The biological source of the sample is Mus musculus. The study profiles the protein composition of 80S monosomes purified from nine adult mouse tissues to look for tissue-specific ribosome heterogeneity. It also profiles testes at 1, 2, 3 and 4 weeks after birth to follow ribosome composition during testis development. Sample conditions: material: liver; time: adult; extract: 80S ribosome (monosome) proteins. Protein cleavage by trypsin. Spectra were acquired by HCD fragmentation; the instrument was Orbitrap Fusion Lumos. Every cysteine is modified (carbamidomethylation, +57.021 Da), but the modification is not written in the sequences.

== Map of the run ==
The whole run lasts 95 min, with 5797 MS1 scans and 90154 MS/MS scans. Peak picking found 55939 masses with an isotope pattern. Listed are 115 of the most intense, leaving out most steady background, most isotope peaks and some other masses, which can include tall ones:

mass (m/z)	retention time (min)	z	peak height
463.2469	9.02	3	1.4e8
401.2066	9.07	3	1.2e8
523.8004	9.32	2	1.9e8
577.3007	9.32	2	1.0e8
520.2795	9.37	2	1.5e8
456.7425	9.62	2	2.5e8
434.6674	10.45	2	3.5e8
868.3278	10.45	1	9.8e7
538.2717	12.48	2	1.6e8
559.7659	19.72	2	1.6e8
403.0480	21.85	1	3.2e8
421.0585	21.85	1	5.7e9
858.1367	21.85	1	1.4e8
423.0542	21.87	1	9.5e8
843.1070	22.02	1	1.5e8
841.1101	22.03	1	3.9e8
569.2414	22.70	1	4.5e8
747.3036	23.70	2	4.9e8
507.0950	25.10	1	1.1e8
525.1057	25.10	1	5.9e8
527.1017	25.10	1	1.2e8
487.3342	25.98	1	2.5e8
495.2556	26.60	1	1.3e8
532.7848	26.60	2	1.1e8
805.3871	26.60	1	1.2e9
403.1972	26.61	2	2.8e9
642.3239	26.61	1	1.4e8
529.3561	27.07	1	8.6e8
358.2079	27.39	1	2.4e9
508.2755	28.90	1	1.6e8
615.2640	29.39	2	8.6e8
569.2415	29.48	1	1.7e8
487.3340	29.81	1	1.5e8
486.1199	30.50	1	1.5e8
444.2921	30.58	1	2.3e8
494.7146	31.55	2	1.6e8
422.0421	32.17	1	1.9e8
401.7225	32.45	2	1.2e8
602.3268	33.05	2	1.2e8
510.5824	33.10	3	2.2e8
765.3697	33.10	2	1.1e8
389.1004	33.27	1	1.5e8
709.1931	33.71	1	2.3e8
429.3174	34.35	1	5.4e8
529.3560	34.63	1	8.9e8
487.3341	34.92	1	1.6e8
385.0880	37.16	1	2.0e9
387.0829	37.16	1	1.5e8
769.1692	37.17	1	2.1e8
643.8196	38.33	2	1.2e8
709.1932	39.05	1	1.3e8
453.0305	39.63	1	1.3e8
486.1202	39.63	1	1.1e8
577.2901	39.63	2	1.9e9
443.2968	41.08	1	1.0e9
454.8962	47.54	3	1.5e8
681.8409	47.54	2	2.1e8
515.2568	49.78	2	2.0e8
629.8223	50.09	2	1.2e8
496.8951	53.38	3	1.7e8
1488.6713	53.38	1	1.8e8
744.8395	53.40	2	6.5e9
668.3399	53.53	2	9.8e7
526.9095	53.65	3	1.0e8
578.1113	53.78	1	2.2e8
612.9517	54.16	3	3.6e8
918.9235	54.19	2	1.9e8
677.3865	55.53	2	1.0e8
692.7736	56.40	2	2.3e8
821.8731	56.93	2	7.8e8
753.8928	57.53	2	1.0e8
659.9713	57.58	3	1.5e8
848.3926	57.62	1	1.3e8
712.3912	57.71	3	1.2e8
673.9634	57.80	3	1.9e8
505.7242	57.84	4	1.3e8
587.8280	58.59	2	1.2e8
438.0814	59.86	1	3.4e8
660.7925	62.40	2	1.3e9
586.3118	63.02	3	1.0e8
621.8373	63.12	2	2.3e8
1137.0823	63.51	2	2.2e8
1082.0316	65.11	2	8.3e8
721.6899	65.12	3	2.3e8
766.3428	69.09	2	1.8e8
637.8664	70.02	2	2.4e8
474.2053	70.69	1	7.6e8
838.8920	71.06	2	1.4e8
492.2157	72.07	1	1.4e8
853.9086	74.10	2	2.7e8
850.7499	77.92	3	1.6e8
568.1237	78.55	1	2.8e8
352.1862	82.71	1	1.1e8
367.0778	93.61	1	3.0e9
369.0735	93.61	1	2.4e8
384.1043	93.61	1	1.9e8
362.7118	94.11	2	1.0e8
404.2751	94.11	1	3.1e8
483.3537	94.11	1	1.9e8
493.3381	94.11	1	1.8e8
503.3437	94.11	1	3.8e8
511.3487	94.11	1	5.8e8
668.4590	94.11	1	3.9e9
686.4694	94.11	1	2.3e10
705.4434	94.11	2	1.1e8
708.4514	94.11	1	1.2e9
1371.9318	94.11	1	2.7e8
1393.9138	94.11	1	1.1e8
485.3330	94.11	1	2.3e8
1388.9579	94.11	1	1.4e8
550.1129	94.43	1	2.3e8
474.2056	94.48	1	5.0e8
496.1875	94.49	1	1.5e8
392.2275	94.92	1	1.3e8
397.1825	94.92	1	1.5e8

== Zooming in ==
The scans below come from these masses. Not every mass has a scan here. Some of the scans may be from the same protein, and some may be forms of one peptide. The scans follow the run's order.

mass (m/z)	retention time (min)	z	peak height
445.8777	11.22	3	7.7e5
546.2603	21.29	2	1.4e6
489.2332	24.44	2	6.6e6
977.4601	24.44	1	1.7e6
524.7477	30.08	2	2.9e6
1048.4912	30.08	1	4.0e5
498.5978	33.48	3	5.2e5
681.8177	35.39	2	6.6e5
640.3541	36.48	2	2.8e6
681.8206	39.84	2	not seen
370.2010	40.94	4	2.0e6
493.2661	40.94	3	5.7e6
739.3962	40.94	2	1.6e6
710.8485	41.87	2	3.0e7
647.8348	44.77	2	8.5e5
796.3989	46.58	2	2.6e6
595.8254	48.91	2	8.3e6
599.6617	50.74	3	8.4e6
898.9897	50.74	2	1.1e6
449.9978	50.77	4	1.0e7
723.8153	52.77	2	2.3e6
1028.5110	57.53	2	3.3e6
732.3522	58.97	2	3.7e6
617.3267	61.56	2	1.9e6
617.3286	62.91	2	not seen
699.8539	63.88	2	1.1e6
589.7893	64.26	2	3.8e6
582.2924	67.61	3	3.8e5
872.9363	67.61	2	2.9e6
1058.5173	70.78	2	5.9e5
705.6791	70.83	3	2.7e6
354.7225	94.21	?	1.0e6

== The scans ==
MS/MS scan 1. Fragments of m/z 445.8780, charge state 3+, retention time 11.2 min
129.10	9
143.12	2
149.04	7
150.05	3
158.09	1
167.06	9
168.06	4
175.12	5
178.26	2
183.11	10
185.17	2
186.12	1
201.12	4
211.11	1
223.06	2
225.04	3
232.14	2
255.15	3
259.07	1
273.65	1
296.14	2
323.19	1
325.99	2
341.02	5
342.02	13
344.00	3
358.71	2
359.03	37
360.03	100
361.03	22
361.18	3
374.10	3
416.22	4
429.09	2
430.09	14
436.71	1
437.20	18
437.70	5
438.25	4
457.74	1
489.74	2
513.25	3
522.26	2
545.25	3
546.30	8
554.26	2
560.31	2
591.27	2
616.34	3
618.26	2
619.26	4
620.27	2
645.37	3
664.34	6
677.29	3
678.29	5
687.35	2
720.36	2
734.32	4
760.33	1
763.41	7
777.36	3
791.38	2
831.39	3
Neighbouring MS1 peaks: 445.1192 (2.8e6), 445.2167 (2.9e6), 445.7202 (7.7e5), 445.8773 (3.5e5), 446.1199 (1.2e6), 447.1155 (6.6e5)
Fragment ions: 175.12 is y1 +R, 232.14 is y2 +G, 361.18 is y3 +E, 546.30 is y5 +GK, 273.65 is y5(2+), 645.37 is y6 +V, 323.19 is y6(2+), 358.71 is y7(2+) +A, 416.22 is y8(2+) +D, 489.74 is y9(2+) +M[Oxidation], 554.26 is y10(2+) +E, 158.09 is y1-17, 457.74 is y9-64(2+), 522.26 is y10-64(2+), 545.25 is y10-18(2+), 211.11 is b2-18, 201.12 is a2
Matches:
  EVEM[Oxidation]DAVGKEGR (0.90)
Protein: Carbamoyl-phosphate synthase [ammonia], mitochondrial (Cps1, Q8C196)

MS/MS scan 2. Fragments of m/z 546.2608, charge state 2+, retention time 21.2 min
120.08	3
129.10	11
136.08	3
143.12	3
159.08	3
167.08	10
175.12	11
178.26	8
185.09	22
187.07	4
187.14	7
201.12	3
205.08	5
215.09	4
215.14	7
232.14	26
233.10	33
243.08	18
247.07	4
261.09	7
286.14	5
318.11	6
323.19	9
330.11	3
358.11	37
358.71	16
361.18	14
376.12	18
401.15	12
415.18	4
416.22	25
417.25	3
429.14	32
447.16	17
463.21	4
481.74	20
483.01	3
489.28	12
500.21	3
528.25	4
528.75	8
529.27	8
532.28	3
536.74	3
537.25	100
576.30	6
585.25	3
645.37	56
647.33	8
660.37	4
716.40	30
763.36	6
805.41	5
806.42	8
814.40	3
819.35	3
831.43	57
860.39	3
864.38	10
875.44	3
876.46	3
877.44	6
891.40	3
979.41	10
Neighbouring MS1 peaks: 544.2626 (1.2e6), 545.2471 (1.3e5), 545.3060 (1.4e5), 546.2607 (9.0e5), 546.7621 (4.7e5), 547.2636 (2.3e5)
Compared with scan 1, this peptide measures about 244.11 Da lighter. Recurring here: scan 1's y1, y2, y3, y6, y6(2+), y7(2+) and y8(2+).
Fragment ions: 175.12 is y1 +R, 232.14 is y2 +G, 361.18 is y3 +E, 489.28 is y4 +K, 645.37 is y6 +VG, 323.19 is y6(2+), 716.40 is y7 +A, 358.71 is y7(2+), 831.43 is y8 +D, 416.22 is y8(2+), 481.74 is y9(2+) +M, 261.09 is b2 +EM, 376.12 is b3 +D, 447.16 is b4 +A, 529.27 is y5-17, 814.40 is y8-17, 243.08 is b2-18, 358.11 is b3-18, 429.14 is b4-18, 233.10 is a2, 537.25 is precursor-18(2+), 159.08 is int(DA-28), 187.07 is int(DA), 247.07 is int(MD), 286.14 is int(DAV), 318.11 is int(MDA)
Matches:
  EMDAVGKEGR (0.99)
Protein: Carbamoyl-phosphate synthase [ammonia], mitochondrial (Cps1, Q8C196)

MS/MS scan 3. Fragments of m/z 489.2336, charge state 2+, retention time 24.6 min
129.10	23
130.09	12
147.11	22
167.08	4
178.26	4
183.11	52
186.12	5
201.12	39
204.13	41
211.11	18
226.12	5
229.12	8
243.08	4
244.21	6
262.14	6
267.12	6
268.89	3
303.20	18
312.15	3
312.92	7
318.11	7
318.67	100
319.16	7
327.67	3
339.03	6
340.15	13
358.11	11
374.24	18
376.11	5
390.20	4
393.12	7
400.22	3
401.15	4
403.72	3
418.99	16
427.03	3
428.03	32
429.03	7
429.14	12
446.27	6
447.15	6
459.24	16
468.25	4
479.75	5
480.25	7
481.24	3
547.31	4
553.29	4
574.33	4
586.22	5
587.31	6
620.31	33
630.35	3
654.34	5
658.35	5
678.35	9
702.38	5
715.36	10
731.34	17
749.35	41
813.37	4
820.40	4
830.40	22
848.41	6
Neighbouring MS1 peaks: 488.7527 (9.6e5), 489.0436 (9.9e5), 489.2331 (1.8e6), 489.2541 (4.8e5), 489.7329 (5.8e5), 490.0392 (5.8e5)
Fragment ions: 147.11 is y1 +K, 204.13 is y2 +G, 303.20 is y3 +V, 374.24 is y4 +A, 620.31 is y6 +MD, 749.35 is y7 +E, 848.41 is y8 +V, 229.12 is b2 +EV, 129.10 is y1-18, 130.09 is y1-17, 186.12 is y2-18, 731.34 is y7-18, 211.11 is b2-18, 340.15 is b3-18, 586.22 is b5-18, 201.12 is a2, 318.11 is int(MDA), 358.11 is int(EMD-18), 376.11 is int(EMD), 447.15 is int(EMDA)
Matches:
  EVEMDAVGK (0.99)
Protein: Carbamoyl-phosphate synthase [ammonia], mitochondrial (Cps1, Q8C196)
Probable co-eluting peptide: RPWFAGDK [z=2] - 262.14 is y2, 319.16 is y3, 390.20 is y4, 587.31 is b4, 658.35 is b5, 715.36 is b6, 820.40 is y7, 830.40 is b7

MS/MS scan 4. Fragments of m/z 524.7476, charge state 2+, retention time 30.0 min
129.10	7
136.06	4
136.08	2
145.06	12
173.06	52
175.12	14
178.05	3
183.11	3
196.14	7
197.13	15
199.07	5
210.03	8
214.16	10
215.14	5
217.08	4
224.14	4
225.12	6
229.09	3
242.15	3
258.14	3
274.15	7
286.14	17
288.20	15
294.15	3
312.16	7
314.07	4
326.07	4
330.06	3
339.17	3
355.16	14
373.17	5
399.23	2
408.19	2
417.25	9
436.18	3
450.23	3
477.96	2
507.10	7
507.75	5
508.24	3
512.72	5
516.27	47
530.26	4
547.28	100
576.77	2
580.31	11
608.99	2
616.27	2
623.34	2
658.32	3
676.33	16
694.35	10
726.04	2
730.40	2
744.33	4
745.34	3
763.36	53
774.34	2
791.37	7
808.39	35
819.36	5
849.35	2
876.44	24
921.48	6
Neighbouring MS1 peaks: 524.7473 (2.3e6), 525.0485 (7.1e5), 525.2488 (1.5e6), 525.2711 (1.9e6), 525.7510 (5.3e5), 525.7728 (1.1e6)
Fragment ions: 175.12 is y1 +R, 450.23 is y4 +SST, 547.28 is y5 +P, 274.15 is y5(2+), 676.33 is y6 +E, 763.36 is y7 +S, 876.44 is y8 +L, 173.06 is b1 +[Carbamyl]-E, 286.14 is b2 +L, 373.17 is b3 +S, 530.26 is y5-17, 658.32 is y6-18, 745.34 is y7-18, 355.16 is b3-18, 145.06 is a1, 258.14 is a2, 199.07 is int(SE-18), 217.08 is int(SE)
Matches:
  [Carbamyl]-ELSEPSSTR (0.90)
Protein: Carbamoyl-phosphate synthase [ammonia], mitochondrial (Cps1, Q8C196)

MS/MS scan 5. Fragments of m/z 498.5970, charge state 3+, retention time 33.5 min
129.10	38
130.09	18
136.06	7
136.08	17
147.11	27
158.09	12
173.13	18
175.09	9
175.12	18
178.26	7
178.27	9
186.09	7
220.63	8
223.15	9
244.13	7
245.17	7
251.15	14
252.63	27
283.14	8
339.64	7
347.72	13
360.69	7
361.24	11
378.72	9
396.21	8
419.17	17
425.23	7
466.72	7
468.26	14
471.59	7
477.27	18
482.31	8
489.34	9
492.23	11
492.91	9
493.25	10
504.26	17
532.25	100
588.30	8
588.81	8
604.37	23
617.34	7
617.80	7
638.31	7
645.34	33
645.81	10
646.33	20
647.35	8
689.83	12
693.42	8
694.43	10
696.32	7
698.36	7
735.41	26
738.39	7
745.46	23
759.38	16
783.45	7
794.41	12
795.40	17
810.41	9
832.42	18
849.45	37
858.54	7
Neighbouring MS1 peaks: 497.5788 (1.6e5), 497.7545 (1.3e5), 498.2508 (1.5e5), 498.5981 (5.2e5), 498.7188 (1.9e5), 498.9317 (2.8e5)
Fragment ions: 147.11 is y1 +K, 361.24 is y3 +TL, 489.34 is y4 +K, 245.17 is y4(2+), 604.37 is y5 +D, 735.41 is y6 +M, 849.45 is y7 +N, 425.23 is y7(2+), 419.17 is b3 +M[Oxidation]RD, 532.25 is b4 +I, 645.34 is b5 +L, 759.38 is b6 +N, 617.80 is b10(2+), 129.10 is y1-18, 130.09 is y1-17, 832.42 is y7-17, 468.26 is b4-64, 504.26 is a4, 477.27 is precursor-64(3+)
Matches:
  M[Oxidation]RDILNMDKTLK (0.99)
Protein: Carbamoyl-phosphate synthase [ammonia], mitochondrial (Cps1, Q8C196)

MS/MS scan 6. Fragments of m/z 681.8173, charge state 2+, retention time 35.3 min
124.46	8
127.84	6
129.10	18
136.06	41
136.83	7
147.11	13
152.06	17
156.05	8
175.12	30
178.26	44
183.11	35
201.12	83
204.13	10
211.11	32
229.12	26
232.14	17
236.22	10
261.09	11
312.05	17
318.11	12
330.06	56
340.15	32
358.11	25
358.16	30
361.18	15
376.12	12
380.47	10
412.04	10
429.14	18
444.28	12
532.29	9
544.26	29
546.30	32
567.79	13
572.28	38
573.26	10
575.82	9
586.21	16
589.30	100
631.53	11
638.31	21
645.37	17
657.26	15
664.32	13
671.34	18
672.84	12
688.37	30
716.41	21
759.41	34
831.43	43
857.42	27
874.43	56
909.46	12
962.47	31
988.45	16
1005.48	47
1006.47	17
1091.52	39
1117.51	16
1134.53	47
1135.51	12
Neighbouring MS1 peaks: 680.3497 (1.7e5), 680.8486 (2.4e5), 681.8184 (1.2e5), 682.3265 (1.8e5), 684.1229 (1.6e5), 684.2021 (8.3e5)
Relative to scan 1, the neutral mass is about 27.01 Da heavier. Shared peaks include that scan's y1, y2 and y3.
Fragment ions: 175.12 is y1 +R, 232.14 is y2 +G, 361.18 is y3 +E, 532.29 is y4 +K[Carbamyl], 589.30 is y5 +G, 688.37 is y6 +V, 759.41 is y7 +A, 874.43 is y8 +D, 1005.48 is y9 +M, 1134.53 is y10 +E, 229.12 is b2 +EV, 358.16 is b3 +E, 572.28 is y5-17, 671.34 is y6-17, 857.42 is y8-17, 988.45 is y9-17, 211.11 is b2-18, 340.15 is b3-18, 657.26 is b6-18, 201.12 is a2, 261.09 is int(EM), 318.11 is int(MDA), 358.11 is int(EMD-18), 376.12 is int(EMD)
Matches:
  EVEMDAVGK[Carbamyl]EGR (0.90)
Protein: Carbamoyl-phosphate synthase [ammonia], mitochondrial (Cps1, Q8C196)

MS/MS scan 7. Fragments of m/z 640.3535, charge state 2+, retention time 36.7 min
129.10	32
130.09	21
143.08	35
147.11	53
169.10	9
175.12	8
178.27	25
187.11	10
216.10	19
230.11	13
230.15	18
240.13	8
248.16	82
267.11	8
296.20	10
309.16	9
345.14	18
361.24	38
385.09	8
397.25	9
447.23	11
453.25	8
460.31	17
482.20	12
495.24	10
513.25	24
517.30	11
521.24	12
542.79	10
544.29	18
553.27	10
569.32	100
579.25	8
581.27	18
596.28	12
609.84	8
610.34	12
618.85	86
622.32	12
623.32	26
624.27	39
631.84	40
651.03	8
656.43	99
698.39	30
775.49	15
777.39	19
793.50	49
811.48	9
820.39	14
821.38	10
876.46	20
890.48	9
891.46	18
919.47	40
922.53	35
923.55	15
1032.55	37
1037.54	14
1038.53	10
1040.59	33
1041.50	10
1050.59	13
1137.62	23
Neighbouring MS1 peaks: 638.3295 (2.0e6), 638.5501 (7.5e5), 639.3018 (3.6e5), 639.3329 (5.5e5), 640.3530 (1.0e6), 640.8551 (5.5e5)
Fragment ions: 147.11 is y1 +K, 248.16 is y2 +T, 361.24 is y3 +L, 460.31 is y4 +V, 656.43 is y6 +PV, 793.50 is y7 +H, 397.25 is y7(2+), 922.53 is y8 +E, 1050.59 is y9 +Q, 1137.62 is y10 +S, 569.32 is y10(2+), 143.08 is b1 +[Carbamyl]-V, 230.11 is b2 +S, 624.27 is b5 +QEH, 820.39 is b7 +PV, 919.47 is b8 +V, 1032.55 is b9 +L, 129.10 is y1-18, 130.09 is y1-17, 230.15 is y2-18, 775.49 is y7-18, 596.28 is a5, 891.46 is a8, 631.84 is precursor-17(2+), 216.10 is int(SQ), 267.11 is int(EH), 296.20 is int(PVV), 345.14 is int(SQE), 482.20 is int(SQEH)
Matches:
  [Carbamyl]-VSQEHPVVLTK (0.85)
  another sequence or form (0.15)
Protein: Carbamoyl-phosphate synthase [ammonia], mitochondrial (Cps1, Q8C196)

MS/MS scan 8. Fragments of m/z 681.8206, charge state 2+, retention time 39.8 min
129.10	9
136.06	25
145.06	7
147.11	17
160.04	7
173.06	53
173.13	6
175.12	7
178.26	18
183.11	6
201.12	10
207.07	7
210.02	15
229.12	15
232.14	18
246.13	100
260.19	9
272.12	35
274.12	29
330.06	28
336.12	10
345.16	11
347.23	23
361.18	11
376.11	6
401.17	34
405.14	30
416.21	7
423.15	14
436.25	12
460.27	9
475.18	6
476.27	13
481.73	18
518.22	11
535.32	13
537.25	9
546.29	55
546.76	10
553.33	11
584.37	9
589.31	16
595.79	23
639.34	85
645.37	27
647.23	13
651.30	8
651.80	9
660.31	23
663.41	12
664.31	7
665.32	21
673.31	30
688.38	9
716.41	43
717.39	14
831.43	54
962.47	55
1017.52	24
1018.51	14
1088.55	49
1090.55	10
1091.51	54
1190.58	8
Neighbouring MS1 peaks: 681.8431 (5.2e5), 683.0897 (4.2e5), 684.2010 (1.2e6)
The same precursor as scan 6, but 5 min later. A modification may sit on another residue here, which would move the fragments between the two sites. Recurring here: that scan's y1, y2 and y3.
Fragment ions: 175.12 is y1 +R, 232.14 is y2 +G, 361.18 is y3 +E, 645.37 is y6 +VGK, 716.41 is y7 +A, 831.43 is y8 +D, 962.47 is y9 +M, 481.73 is y9(2+), 1091.51 is y10 +E, 1190.58 is y11 +V, 595.79 is y11(2+), 173.06 is b1 +[Carbamyl]-E, 272.12 is b2 +V, 401.17 is b3 +E, 647.23 is b5 +MD, 537.25 is y10-18(2+), 145.06 is a1, 673.31 is precursor-17(2+), 376.11 is int(EMD)
Matches:
  [Carbamyl]-EVEMDAVGKEGR (0.90)
Protein: Carbamoyl-phosphate synthase [ammonia], mitochondrial (Cps1, Q8C196)

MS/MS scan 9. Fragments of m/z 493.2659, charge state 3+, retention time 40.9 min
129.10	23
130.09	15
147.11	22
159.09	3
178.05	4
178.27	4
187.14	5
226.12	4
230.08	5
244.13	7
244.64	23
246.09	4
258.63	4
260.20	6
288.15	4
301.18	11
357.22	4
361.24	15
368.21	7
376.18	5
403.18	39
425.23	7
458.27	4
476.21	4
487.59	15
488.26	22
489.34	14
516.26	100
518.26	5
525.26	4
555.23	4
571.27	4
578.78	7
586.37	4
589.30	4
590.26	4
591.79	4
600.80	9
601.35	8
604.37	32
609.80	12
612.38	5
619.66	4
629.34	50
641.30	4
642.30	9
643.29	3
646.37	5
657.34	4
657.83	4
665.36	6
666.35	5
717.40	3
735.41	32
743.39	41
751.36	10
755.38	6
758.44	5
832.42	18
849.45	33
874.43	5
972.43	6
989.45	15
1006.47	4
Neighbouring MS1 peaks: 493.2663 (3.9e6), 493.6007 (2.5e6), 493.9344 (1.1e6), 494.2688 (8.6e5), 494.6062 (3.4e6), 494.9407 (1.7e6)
Against scan 5, this peptide measures about 15.99 Da lighter. Shared peaks include that scan's y1, y3, y4, y5, y6, y7 and y7(2+). Shifted by that mass, divided by the ion's charge: that scan's b3 to 403.18, b4 to 516.26, b5 to 629.34, b6 to 743.39, b10(2+) to 609.80.
Fragment ions: 147.11 is y1 +K, 260.20 is y2 +L, 361.24 is y3 +T, 489.34 is y4 +K, 604.37 is y5 +D, 735.41 is y6 +M, 368.21 is y6(2+), 849.45 is y7 +N, 425.23 is y7(2+), 288.15 is b2 +MR, 403.18 is b3 +D, 516.26 is b4 +I, 258.63 is b4(2+), 629.34 is b5 +L, 743.39 is b6 +N, 874.43 is b7 +M, 989.45 is b8 +D, 609.80 is b10(2+) +KT, 666.35 is b11(2+) +L, 129.10 is y1-18, 130.09 is y1-17, 717.40 is y6-18, 832.42 is y7-17, 665.36 is y11-17(2+), 972.43 is b8-17, 600.80 is b10-18(2+), 657.34 is b11-18(2+), 657.83 is b11-17(2+), 488.26 is a4, 601.35 is a5, 487.59 is precursor-17(3+), 244.13 is int(DK), 246.09 is int(NM)
Matches:
  MRDILNMDKTLK (0.99)
Protein: Carbamoyl-phosphate synthase [ammonia], mitochondrial (Cps1, Q8C196)

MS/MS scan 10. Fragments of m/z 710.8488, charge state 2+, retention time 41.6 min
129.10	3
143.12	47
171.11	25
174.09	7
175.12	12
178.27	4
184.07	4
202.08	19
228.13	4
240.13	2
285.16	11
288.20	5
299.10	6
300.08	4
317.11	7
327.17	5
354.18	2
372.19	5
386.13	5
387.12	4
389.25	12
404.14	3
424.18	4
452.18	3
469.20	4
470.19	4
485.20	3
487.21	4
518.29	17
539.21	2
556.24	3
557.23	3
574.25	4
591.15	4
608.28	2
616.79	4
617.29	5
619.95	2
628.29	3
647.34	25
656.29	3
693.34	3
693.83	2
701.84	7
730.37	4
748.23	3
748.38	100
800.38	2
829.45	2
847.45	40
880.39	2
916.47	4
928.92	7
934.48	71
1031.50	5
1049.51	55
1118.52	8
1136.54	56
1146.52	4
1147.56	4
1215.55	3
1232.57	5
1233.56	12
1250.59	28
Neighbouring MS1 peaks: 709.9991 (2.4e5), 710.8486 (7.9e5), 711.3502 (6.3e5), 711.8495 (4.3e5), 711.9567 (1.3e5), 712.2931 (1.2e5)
Fragment ions: 175.12 is y1 +R, 288.20 is y2 +L, 389.25 is y3 +T, 518.29 is y4 +E, 647.34 is y5 +E, 748.38 is y6 +T, 847.45 is y7 +V, 934.48 is y8 +S, 1049.51 is y9 +D, 1136.54 is y10 +S, 1250.59 is y11 +N, 171.11 is b2 +GL, 285.16 is b3 +N, 372.19 is b4 +S, 487.21 is b5 +D, 574.25 is b6 +S, 730.37 is y6-18, 916.47 is y8-18, 1031.50 is y9-18, 1232.57 is y11-18, 1233.56 is y11-17, 616.79 is y11-18(2+), 617.29 is y11-17(2+), 354.18 is b4-18, 469.20 is b5-18, 470.19 is b5-17, 556.24 is b6-18, 656.29 is b7-17, 143.12 is a2, 701.84 is precursor-18(2+), 174.09 is int(NS-28), 184.07 is int(NS-18), 202.08 is int(NS), 228.13 is int(LN), 299.10 is int(NSD-18), 317.11 is int(NSD), 404.14 is int(NSDS)
Matches:
  GLNSDSVTEETLR (0.99)
Protein: Carbamoyl-phosphate synthase [ammonia], mitochondrial (Cps1, Q8C196)

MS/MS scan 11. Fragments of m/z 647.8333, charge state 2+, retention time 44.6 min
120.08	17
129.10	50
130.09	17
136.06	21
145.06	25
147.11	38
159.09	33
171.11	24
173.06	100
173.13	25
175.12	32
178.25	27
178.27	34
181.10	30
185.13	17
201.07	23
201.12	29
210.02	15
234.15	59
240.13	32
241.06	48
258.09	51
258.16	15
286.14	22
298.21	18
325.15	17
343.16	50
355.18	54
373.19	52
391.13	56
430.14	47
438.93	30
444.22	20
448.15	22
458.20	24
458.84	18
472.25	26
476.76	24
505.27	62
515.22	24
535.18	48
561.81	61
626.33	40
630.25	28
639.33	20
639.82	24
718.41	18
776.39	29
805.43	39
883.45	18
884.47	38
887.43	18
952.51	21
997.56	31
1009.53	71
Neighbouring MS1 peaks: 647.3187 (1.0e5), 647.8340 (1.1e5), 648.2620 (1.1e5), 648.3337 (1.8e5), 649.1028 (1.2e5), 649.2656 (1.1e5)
Fragment ions: 147.11 is y1 +K, 234.15 is y2 +S, 718.41 is y6, 805.43 is y7 +S, 952.51 is y8 +F, 476.76 is y8(2+), 1009.53 is y9 +G, 505.27 is y9(2+), 561.81 is y10(2+) +I, 173.06 is b1 +[Carbamyl]-E, 286.14 is b2 +I, 343.16 is b3 +G, 129.10 is y1-18, 130.09 is y1-17, 325.15 is b3-18, 145.06 is a1, 639.33 is precursor-17(2+), 120.08 is imm(F)
Matches:
  [Carbamyl]-EIGFSDKQISK (0.90)
Protein: Carbamoyl-phosphate synthase [ammonia], mitochondrial (Cps1, Q8C196)

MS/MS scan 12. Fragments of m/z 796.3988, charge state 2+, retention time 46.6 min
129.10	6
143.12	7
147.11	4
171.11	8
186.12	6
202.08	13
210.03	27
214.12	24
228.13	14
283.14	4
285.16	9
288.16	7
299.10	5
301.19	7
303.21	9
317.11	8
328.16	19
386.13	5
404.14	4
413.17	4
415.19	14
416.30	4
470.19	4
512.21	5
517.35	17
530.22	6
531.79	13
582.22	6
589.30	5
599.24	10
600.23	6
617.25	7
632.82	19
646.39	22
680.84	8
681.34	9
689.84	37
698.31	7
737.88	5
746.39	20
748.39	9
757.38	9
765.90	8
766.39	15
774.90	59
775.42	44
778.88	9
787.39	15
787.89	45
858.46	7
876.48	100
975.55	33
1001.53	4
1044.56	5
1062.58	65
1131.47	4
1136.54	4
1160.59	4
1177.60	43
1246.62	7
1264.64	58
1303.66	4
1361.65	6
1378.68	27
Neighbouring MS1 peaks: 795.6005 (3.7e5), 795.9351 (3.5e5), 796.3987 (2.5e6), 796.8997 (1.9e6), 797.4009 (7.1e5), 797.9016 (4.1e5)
Fragment ions: 147.11 is y1 +K, 303.21 is y2 +R, 416.30 is y3 +L, 517.35 is y4 +T, 646.39 is y5 +E, 876.48 is y7 +TE, 975.55 is y8 +V, 1062.58 is y9 +S, 531.79 is y9(2+), 1177.60 is y10 +D, 589.30 is y10(2+), 1264.64 is y11 +S, 632.82 is y11(2+), 1378.68 is y12 +N, 689.84 is y12(2+), 746.39 is y13(2+) +L, 214.12 is b2 +[Carbamyl]-GL, 328.16 is b3 +N, 415.19 is b4 +S, 530.22 is b5 +D, 617.25 is b6 +S, 129.10 is y1-18, 858.46 is y7-18, 1044.56 is y9-18, 1160.59 is y10-17, 1246.62 is y11-18, 1361.65 is y12-17, 680.84 is y12-18(2+), 681.34 is y12-17(2+), 737.88 is y13-17(2+), 512.21 is b5-18, 599.24 is b6-18, 600.23 is b6-17, 698.31 is b7-18, 186.12 is a2, 787.39 is precursor-18(2+), 787.89 is precursor-17(2+), 202.08 is int(NS), 228.13 is int(LN), 288.16 is int(SVT), 299.10 is int(NSD-18), 317.11 is int(NSD), 404.14 is int(NSDS)
Matches:
  [Carbamyl]-GLNSDSVTEETLRK (0.85)
  another sequence or form (0.15)
Protein: Carbamoyl-phosphate synthase [ammonia], mitochondrial (Cps1, Q8C196)

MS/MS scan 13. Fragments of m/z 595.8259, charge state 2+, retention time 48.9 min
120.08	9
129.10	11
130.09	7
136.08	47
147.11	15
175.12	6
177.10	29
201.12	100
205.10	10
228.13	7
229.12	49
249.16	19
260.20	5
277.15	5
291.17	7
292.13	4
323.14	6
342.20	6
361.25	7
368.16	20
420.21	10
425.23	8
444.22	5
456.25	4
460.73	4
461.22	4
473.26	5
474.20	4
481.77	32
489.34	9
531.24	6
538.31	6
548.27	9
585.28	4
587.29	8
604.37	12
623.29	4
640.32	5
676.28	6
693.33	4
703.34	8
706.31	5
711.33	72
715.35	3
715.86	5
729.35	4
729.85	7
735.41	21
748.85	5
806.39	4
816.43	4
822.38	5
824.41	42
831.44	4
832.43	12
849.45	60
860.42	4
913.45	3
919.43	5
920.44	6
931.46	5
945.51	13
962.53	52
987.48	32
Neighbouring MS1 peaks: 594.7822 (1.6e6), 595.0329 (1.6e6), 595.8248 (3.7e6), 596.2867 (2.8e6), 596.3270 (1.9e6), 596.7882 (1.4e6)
Relative to scan 9, the neutral mass is about 287.14 Da lighter. The peaks in common include scan 9's y1, y2, y3, y4, y5, y6, y7 and y7(2+). Moved by the same mass: scan 9's b4 to 229.12 (b2 here), b5 to 342.20 (b3 here), b6 to 456.25 (b4 here).
Fragment ions: 147.11 is y1 +K, 260.20 is y2 +L, 361.25 is y3 +T, 489.34 is y4 +K, 604.37 is y5 +D, 735.41 is y6 +M, 849.45 is y7 +N, 425.23 is y7(2+), 962.53 is y8 +L, 481.77 is y8(2+), 538.31 is y9(2+) +I, 229.12 is b2 +DI, 342.20 is b3 +L, 456.25 is b4 +N, 931.46 is b8, 129.10 is y1-18, 130.09 is y1-17, 831.44 is y7-18, 832.43 is y7-17, 945.51 is y8-17, 473.26 is y8-17(2+), 913.45 is b8-18, 201.12 is a2, 228.13 is int(LN), 474.20 is int(LNMD)
Matches:
  DILNMDKTLK (0.99)
Protein: Carbamoyl-phosphate synthase [ammonia], mitochondrial (Cps1, Q8C196)
Probable co-eluting peptide: GFYIYQEGSK [z=2] - 205.10 is b2, 291.17 is y3, 368.16 is b3, 420.21 is y4, 548.27 is y5, 711.33 is y6, 824.41 is y7, 987.48 is y8

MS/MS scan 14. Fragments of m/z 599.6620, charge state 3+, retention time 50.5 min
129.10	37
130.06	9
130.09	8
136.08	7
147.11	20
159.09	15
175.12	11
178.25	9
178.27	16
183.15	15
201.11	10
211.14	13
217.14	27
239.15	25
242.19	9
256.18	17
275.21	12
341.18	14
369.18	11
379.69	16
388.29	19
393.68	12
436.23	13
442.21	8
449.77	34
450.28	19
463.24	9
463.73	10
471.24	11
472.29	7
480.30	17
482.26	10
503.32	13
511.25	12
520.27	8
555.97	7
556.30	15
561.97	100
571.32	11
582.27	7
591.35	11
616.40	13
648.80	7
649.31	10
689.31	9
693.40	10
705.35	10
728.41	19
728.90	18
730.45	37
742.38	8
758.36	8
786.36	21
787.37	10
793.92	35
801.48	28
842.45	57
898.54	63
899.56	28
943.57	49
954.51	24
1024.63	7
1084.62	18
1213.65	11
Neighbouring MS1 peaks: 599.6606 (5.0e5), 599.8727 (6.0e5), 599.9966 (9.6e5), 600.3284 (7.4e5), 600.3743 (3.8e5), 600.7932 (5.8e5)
Fragment ions: 147.11 is y1 +K, 275.21 is y2 +K, 388.29 is y3 +L, 503.32 is y4 +D, 616.40 is y5 +L, 730.45 is y6 +N, 801.48 is y7 +A, 898.54 is y8 +P, 449.77 is y8(2+), 1084.62 is y9 +W, 1213.65 is y10 +E, 728.41 is y12(2+) +NK, 793.92 is y13(2+) +M, 842.45 is y14(2+) +P, 561.97 is y14(3+), 211.14 is b2 +LP, 705.35 is b12(2+), 129.10 is y1-18, 130.09 is y1-17, 183.15 is a2, 471.24 is int(PMNK), 511.25 is int(PANLD), 786.36 is int(PMNKEW), 159.09 is imm(W)
Matches:
  LPMNKEWPANLDLKK (0.99)
Protein: Carbamoyl-phosphate synthase [ammonia], mitochondrial (Cps1, Q8C196)

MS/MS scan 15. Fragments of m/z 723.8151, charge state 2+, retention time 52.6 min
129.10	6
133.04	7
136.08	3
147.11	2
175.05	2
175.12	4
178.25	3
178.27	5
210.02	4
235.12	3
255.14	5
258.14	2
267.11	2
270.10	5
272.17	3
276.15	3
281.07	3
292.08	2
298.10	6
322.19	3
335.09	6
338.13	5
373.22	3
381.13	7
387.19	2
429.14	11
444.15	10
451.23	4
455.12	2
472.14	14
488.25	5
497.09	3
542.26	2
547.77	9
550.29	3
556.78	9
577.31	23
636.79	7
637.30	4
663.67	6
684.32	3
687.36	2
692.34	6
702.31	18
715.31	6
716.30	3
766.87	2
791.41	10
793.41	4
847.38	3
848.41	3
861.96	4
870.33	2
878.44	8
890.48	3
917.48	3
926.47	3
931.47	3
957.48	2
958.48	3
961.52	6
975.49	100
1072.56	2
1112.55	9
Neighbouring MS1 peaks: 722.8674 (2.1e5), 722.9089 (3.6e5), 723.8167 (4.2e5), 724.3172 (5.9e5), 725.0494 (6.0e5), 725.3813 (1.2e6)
Fragment ions: 175.12 is y1 +R, 272.17 is y2 +P, 373.22 is y3 +T, 577.31 is y5 +GF, 692.34 is y6 +D, 791.41 is y7 +V, 878.44 is y8 +S, 975.49 is y9 +P, 488.25 is y9(2+), 1112.55 is y10 +H, 556.78 is y10(2+), 636.79 is y11(2+) +C, 175.05 is b1 +[Carbamyl]-M, 335.09 is b2 +C, 472.14 is b3 +H, 870.33 is b7, 255.14 is y2-17, 957.48 is y9-18, 547.77 is y10-18(2+), 444.15 is a3, 715.31 is precursor-17(2+), 235.12 is int(HP), 270.10 is int(CH-28), 298.10 is int(CH), 133.04 is imm(C(cam))
Matches:
  [Carbamyl]-MCHPSVDGFTPR (0.90)
Protein: Carbamoyl-phosphate synthase [ammonia], mitochondrial (Cps1, Q8C196)

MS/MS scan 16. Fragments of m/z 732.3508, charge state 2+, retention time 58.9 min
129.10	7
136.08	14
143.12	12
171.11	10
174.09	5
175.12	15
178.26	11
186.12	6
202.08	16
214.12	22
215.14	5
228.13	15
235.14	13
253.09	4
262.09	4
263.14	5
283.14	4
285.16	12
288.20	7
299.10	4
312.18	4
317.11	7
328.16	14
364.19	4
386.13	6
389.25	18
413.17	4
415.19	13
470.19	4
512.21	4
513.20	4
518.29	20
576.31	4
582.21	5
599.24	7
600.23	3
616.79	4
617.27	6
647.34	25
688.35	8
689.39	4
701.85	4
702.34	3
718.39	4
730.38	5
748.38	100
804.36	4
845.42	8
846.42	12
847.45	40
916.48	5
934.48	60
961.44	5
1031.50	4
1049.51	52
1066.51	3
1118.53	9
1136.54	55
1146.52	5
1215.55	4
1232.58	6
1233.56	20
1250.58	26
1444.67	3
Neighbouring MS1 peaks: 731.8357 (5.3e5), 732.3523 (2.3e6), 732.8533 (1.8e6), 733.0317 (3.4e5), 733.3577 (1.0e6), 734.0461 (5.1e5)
Relative to scan 10, this peptide measures about 43.00 Da heavier. Recurring here: scan 10's y4, y5, y6, y7, y8, y9, y10 and y11. Shifted by that mass: that scan's b2 to 214.12, b3 to 328.16, b4 to 415.19.
Fragment ions: 175.12 is y1 +R, 288.20 is y2 +L, 389.25 is y3 +T, 518.29 is y4 +E, 647.34 is y5 +E, 748.38 is y6 +T, 847.45 is y7 +V, 934.48 is y8 +S, 1049.51 is y9 +D, 1136.54 is y10 +S, 1250.58 is y11 +N, 214.12 is b2 +[Carbamyl]-GL, 328.16 is b3 +N, 415.19 is b4 +S, 730.38 is y6-18, 916.48 is y8-18, 1031.50 is y9-18, 1118.53 is y10-18, 1232.58 is y11-18, 1233.56 is y11-17, 616.79 is y11-18(2+), 512.21 is b5-18, 513.20 is b5-17, 599.24 is b6-18, 186.12 is a2, 174.09 is int(NS-28), 202.08 is int(NS), 215.14 is int(TL), 228.13 is int(LN), 299.10 is int(NSD-18), 317.11 is int(NSD)
Matches:
  [Carbamyl]-GLNSDSVTEETLR (0.85)
  another sequence or form (0.15)
Protein: Carbamoyl-phosphate synthase [ammonia], mitochondrial (Cps1, Q8C196)

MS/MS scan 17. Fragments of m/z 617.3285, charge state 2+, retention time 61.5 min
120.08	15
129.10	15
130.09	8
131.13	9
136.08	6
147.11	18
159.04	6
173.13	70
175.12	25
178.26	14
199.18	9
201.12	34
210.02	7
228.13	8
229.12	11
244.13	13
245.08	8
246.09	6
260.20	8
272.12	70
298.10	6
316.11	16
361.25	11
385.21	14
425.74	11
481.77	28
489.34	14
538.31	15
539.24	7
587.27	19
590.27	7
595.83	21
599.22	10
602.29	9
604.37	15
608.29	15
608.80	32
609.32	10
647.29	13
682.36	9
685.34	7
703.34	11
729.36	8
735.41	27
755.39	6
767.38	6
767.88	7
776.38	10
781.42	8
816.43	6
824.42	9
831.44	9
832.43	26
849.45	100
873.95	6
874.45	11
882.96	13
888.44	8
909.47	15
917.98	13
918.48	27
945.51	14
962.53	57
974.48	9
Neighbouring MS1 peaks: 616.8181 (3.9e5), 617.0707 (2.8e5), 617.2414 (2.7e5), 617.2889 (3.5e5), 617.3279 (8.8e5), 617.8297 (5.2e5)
Relative to scan 13, the neutral mass is about 43.01 Da heavier. Recurring here: that scan's y3, y4, y5, y6, y7, y8, y8(2+) and y9(2+). Moved by the same mass: that scan's b2 to 272.12, b3 to 385.21.
Fragment ions: 147.11 is y1 +K, 260.20 is y2 +L, 361.25 is y3 +T, 489.34 is y4 +K, 604.37 is y5 +D, 735.41 is y6 +M, 849.45 is y7 +N, 962.53 is y8 +L, 481.77 is y8(2+), 538.31 is y9(2+) +I, 159.04 is b1 +[Carbamyl]-D, 272.12 is b2 +I, 385.21 is b3 +L, 129.10 is y1-18, 130.09 is y1-17, 831.44 is y7-18, 832.43 is y7-17, 945.51 is y8-17, 244.13 is a2, 228.13 is int(LN), 246.09 is int(NM)
Matches:
  [Carbamyl]-DILNMDKTLK (0.90)
Protein: Carbamoyl-phosphate synthase [ammonia], mitochondrial (Cps1, Q8C196)

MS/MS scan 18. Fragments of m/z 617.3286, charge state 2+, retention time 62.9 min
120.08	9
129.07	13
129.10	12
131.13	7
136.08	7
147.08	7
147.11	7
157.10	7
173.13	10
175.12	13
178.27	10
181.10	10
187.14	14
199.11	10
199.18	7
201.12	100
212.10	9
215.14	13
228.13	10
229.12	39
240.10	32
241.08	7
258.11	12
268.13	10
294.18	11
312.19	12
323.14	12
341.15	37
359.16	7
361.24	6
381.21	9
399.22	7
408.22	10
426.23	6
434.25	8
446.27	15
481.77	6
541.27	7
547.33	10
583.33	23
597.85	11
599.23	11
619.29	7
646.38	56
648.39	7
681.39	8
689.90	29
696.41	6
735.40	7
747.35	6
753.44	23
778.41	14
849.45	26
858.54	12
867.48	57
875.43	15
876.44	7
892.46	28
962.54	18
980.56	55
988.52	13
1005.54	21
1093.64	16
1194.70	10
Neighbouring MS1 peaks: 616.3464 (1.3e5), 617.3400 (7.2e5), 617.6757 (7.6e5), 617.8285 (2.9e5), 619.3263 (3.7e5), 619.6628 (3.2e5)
Relative to scan 13, the neutral mass is about 43.01 Da heavier. Shared peaks include scan 13's b2, y1 and y3. Shifted by that mass: scan 13's y6 to 778.41, y7 to 892.46, y8 to 1005.54.
Fragment ions: 147.11 is y1 +K, 361.24 is y3 +TL, 778.41 is y6 +MDK[Carbamyl], 892.46 is y7 +N, 1005.54 is y8 +L, 229.12 is b2 +DI, 129.10 is y1-18, 875.43 is y7-17, 988.52 is y8-17, 201.12 is a2
Matches:
  DILNMDK[Carbamyl]TLK (0.90)
Protein: Carbamoyl-phosphate synthase [ammonia], mitochondrial (Cps1, Q8C196)

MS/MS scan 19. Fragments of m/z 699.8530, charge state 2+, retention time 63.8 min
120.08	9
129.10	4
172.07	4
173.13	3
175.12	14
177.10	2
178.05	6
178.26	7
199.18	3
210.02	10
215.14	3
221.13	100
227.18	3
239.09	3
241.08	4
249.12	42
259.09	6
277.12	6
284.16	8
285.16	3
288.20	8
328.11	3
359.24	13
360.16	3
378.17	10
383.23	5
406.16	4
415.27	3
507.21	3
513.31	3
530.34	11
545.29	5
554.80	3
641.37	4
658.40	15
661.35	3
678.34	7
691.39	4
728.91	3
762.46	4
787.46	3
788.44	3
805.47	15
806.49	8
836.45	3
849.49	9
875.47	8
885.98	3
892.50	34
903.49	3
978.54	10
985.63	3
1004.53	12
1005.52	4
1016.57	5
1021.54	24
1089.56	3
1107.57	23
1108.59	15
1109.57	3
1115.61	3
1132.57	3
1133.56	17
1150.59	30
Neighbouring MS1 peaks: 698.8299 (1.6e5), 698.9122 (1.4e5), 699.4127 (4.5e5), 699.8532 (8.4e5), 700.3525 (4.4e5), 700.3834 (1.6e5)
Fragment ions: 175.12 is y1 +R, 288.20 is y2 +L, 359.24 is y3 +A, 530.34 is y4 +K[Carbamyl], 658.40 is y5 +Q, 805.47 is y6 +F, 892.50 is y7 +S, 1021.54 is y8 +E, 1150.59 is y9 +E, 249.12 is b2 +TF, 378.17 is b3 +E, 507.21 is b4 +E, 513.31 is y4-17, 641.37 is y5-17, 788.44 is y6-17, 875.47 is y7-17, 1132.57 is y9-18, 1133.56 is y9-17, 360.16 is b3-18, 221.13 is a2, 241.08 is int(EE-18), 259.09 is int(EE), 277.12 is int(FE), 406.16 is int(FEE), 120.08 is imm(F)
Matches:
  TFEESFQK[Carbamyl]ALR (0.90)
Protein: Carbamoyl-phosphate synthase [ammonia], mitochondrial (Cps1, Q8C196)

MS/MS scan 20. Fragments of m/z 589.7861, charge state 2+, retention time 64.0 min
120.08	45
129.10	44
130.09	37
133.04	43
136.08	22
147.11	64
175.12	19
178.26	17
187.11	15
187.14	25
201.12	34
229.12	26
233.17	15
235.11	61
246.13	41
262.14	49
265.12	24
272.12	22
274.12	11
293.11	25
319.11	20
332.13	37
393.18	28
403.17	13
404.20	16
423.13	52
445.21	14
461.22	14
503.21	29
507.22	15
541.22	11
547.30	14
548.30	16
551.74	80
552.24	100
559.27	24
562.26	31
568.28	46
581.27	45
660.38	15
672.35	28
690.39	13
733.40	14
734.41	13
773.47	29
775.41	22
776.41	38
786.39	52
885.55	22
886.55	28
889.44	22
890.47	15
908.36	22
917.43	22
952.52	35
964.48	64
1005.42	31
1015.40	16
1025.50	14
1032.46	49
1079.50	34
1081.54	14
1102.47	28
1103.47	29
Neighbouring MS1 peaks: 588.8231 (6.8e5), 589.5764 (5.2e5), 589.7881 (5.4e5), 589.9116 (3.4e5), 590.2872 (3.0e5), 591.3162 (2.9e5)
Fragment ions: 147.11 is y1 +K, 262.14 is y2 +D, 393.18 is y3 +M, 507.22 is y4 +N, 733.40 is y6 +IL, 559.27 is b4, 672.35 is b5 +L, 786.39 is b6 +N, 917.43 is b7 +M, 1032.46 is b8 +D, 129.10 is y1-18, 130.09 is y1-17, 889.44 is a7, 581.27 is precursor-17(2+)
Matches:
  [Carbamyl]-MRDILNMDK (0.60)
  another sequence or form (0.40)
Protein: Carbamoyl-phosphate synthase [ammonia], mitochondrial (Cps1, Q8C196), if the peptide is right

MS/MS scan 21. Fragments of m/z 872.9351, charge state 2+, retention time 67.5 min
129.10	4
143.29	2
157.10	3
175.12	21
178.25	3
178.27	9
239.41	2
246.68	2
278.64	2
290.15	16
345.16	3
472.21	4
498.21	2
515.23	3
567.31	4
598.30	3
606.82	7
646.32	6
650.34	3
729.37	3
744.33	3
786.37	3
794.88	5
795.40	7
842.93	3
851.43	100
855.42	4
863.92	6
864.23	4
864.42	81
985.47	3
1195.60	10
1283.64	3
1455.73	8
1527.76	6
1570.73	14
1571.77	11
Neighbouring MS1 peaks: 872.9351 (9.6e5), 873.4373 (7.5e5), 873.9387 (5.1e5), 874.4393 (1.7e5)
Fragment ions: 175.12 is y1 +R, 290.15 is y2 +D, 646.32 is y5 +RAE, 606.82 is y10(2+), 650.34 is y11(2+) +S, 729.37 is y13(2+) +GT, 794.88 is y14(2+) +M, 157.10 is b1 +[Carbamyl]-I, 345.16 is b3 +MG, 1455.73 is b13, 1570.73 is b14 +D, 472.21 is y4-18, 744.33 is y6-17, 985.47 is y8-17, 1195.60 is y10-17, 598.30 is y10-17(2+), 1571.77 is y14-17, 786.37 is y14-17(2+), 515.23 is b5-18, 129.10 is a1, 863.92 is precursor-18(2+), 864.42 is precursor-17(2+), 567.31 is int(PLQID)
Matches:
  [Carbamyl]-IMGTSPLQIDRAEDR (0.90)
Protein: Carbamoyl-phosphate synthase [ammonia], mitochondrial (Cps1, Q8C196)

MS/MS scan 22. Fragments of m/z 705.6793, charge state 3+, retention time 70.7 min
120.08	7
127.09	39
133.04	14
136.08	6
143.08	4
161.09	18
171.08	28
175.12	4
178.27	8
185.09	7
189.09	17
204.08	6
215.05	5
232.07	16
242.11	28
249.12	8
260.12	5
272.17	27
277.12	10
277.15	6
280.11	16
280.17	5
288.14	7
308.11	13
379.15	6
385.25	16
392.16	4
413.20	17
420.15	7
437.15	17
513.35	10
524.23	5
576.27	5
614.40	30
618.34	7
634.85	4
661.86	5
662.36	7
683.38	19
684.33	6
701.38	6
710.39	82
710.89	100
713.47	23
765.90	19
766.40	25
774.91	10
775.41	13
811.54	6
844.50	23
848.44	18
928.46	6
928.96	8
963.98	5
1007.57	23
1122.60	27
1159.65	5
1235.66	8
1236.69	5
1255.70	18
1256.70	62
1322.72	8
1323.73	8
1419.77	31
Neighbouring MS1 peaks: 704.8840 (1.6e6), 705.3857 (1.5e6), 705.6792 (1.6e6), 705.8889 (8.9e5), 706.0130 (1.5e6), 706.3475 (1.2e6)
Fragment ions: 175.12 is y1 +R, 272.17 is y2 +P, 385.25 is y3 +I, 513.35 is y4 +K, 614.40 is y5 +T, 713.47 is y6 +V, 844.50 is y7 +M, 1007.57 is y8 +Y, 1122.60 is y9 +D, 618.34 is y10(2+) +L, 1322.72 is y11 +S, 661.86 is y11(2+), 1419.77 is y12 +P, 710.39 is y12(2+), 774.91 is y13(2+) +E, 848.44 is y14(2+) +F, 928.46 is y15(2+) +C, 963.98 is y16(2+) +A, 189.09 is b2 +TS, 260.12 is b3 +A, 420.15 is b4 +C, 701.38 is y12-18(2+), 765.90 is y13-18(2+), 766.40 is y13-17(2+), 171.08 is b2-18, 242.11 is b3-18, 161.09 is a2, 392.16 is a4, 185.09 is int(PS), 204.08 is int(AC-28), 232.07 is int(AC), 249.12 is int(FE-28), 277.12 is int(FE), 280.11 is int(CF-28), 308.11 is int(CF), 379.15 is int(ACF), 413.20 is int(PSLD), 437.15 is int(CFE), 576.27 is int(PSLDY), 120.08 is imm(F), 133.04 is imm(C(cam)), 136.08 is imm(Y), 662.36 is y11(2+) iso1, 710.89 is y12(2+) iso1, 775.41 is y13(2+) iso1, 928.96 is y15(2+) iso1, 1323.73 is y11 iso1
Matches:
  TSACFEPSLDYMVTKIPR (0.99)
Protein: Carbamoyl-phosphate synthase [ammonia], mitochondrial (Cps1, Q8C196)

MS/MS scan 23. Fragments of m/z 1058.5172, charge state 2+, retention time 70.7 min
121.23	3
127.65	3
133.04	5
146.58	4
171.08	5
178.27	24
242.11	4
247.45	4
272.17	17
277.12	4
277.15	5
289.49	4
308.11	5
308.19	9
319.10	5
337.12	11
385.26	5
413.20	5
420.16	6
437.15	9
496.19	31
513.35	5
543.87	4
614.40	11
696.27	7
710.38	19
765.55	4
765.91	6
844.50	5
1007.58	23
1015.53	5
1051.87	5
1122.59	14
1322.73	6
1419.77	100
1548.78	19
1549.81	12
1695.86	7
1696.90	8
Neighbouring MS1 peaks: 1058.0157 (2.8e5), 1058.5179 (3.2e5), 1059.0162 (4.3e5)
Fragment ions: 272.17 is y2 +PR, 385.26 is y3 +I, 513.35 is y4 +K, 614.40 is y5 +T, 844.50 is y7 +MV, 1007.58 is y8 +Y, 1122.59 is y9 +D, 1322.73 is y11 +SL, 1419.77 is y12 +P, 710.38 is y12(2+), 1548.78 is y13 +E, 1695.86 is y14 +F, 420.16 is b4, 696.27 is b6 +FE, 765.91 is y13-18(2+), 171.08 is b2-18, 242.11 is b3-18, 277.12 is int(FE), 308.11 is int(CF), 413.20 is int(PSLD), 437.15 is int(CFE), 133.04 is imm(C(cam))
Matches:
  TSACFEPSLDYMVTKIPR selected as M+1 (0.99)
Protein: Carbamoyl-phosphate synthase [ammonia], mitochondrial (Cps1, Q8C196)

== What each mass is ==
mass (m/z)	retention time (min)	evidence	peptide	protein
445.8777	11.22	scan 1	EVEM[Oxidation]DAVGKEGR	Cps1
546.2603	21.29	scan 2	EMDAVGKEGR	Cps1
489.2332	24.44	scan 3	EVEMDAVGK	Cps1
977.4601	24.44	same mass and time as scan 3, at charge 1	EVEMDAVGK	Cps1
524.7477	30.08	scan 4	[Carbamyl]-ELSEPSSTR	Cps1
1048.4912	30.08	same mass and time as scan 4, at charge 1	[Carbamyl]-ELSEPSSTR	Cps1
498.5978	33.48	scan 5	M[Oxidation]RDILNMDKTLK	Cps1
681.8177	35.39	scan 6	EVEMDAVGK[Carbamyl]EGR	Cps1
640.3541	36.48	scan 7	[Carbamyl]-VSQEHPVVLTK	Cps1
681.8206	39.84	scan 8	[Carbamyl]-EVEMDAVGKEGR	Cps1
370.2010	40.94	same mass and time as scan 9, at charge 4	MRDILNMDKTLK	Cps1
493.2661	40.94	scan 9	MRDILNMDKTLK	Cps1
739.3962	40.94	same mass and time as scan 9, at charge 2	MRDILNMDKTLK	Cps1
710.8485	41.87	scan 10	GLNSDSVTEETLR	Cps1
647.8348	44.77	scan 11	[Carbamyl]-EIGFSDKQISK	Cps1
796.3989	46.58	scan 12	[Carbamyl]-GLNSDSVTEETLRK	Cps1
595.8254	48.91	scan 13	DILNMDKTLK	Cps1
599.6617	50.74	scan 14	LPMNKEWPANLDLKK	Cps1
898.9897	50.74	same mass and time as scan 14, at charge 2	LPMNKEWPANLDLKK	Cps1
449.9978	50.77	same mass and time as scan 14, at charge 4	LPMNKEWPANLDLKK	Cps1
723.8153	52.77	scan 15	[Carbamyl]-MCHPSVDGFTPR	Cps1
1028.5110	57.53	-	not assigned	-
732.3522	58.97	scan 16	[Carbamyl]-GLNSDSVTEETLR	Cps1
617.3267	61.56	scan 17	[Carbamyl]-DILNMDKTLK	Cps1
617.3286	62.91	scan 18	DILNMDK[Carbamyl]TLK	Cps1
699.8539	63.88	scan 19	TFEESFQK[Carbamyl]ALR	Cps1
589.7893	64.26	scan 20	[Carbamyl]-MRDILNMDK (uncertain)	Cps1, if the peptide is right
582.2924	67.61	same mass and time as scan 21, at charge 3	[Carbamyl]-IMGTSPLQIDRAEDR	Cps1
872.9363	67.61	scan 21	[Carbamyl]-IMGTSPLQIDRAEDR	Cps1
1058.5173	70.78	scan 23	TSACFEPSLDYMVTKIPR selected as M+1	Cps1
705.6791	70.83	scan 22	TSACFEPSLDYMVTKIPR	Cps1
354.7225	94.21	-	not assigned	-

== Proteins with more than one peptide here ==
- Scans 1, 2, 3, 4, 5, 6, 7, 8, 9, 10, 11, 12, 13, 14, 15, 16, 17, 18, 19, 21, 22 and 23: 15 peptides of Carbamoyl-phosphate synthase [ammonia], mitochondrial (Cps1, Q8C196). These scans cover residues 758-775, 804-850, 881-906, 909-919, 1075-1089, 1158-1168 and 1175-1186 of its 1500 residues. Scan 20 may belong here too.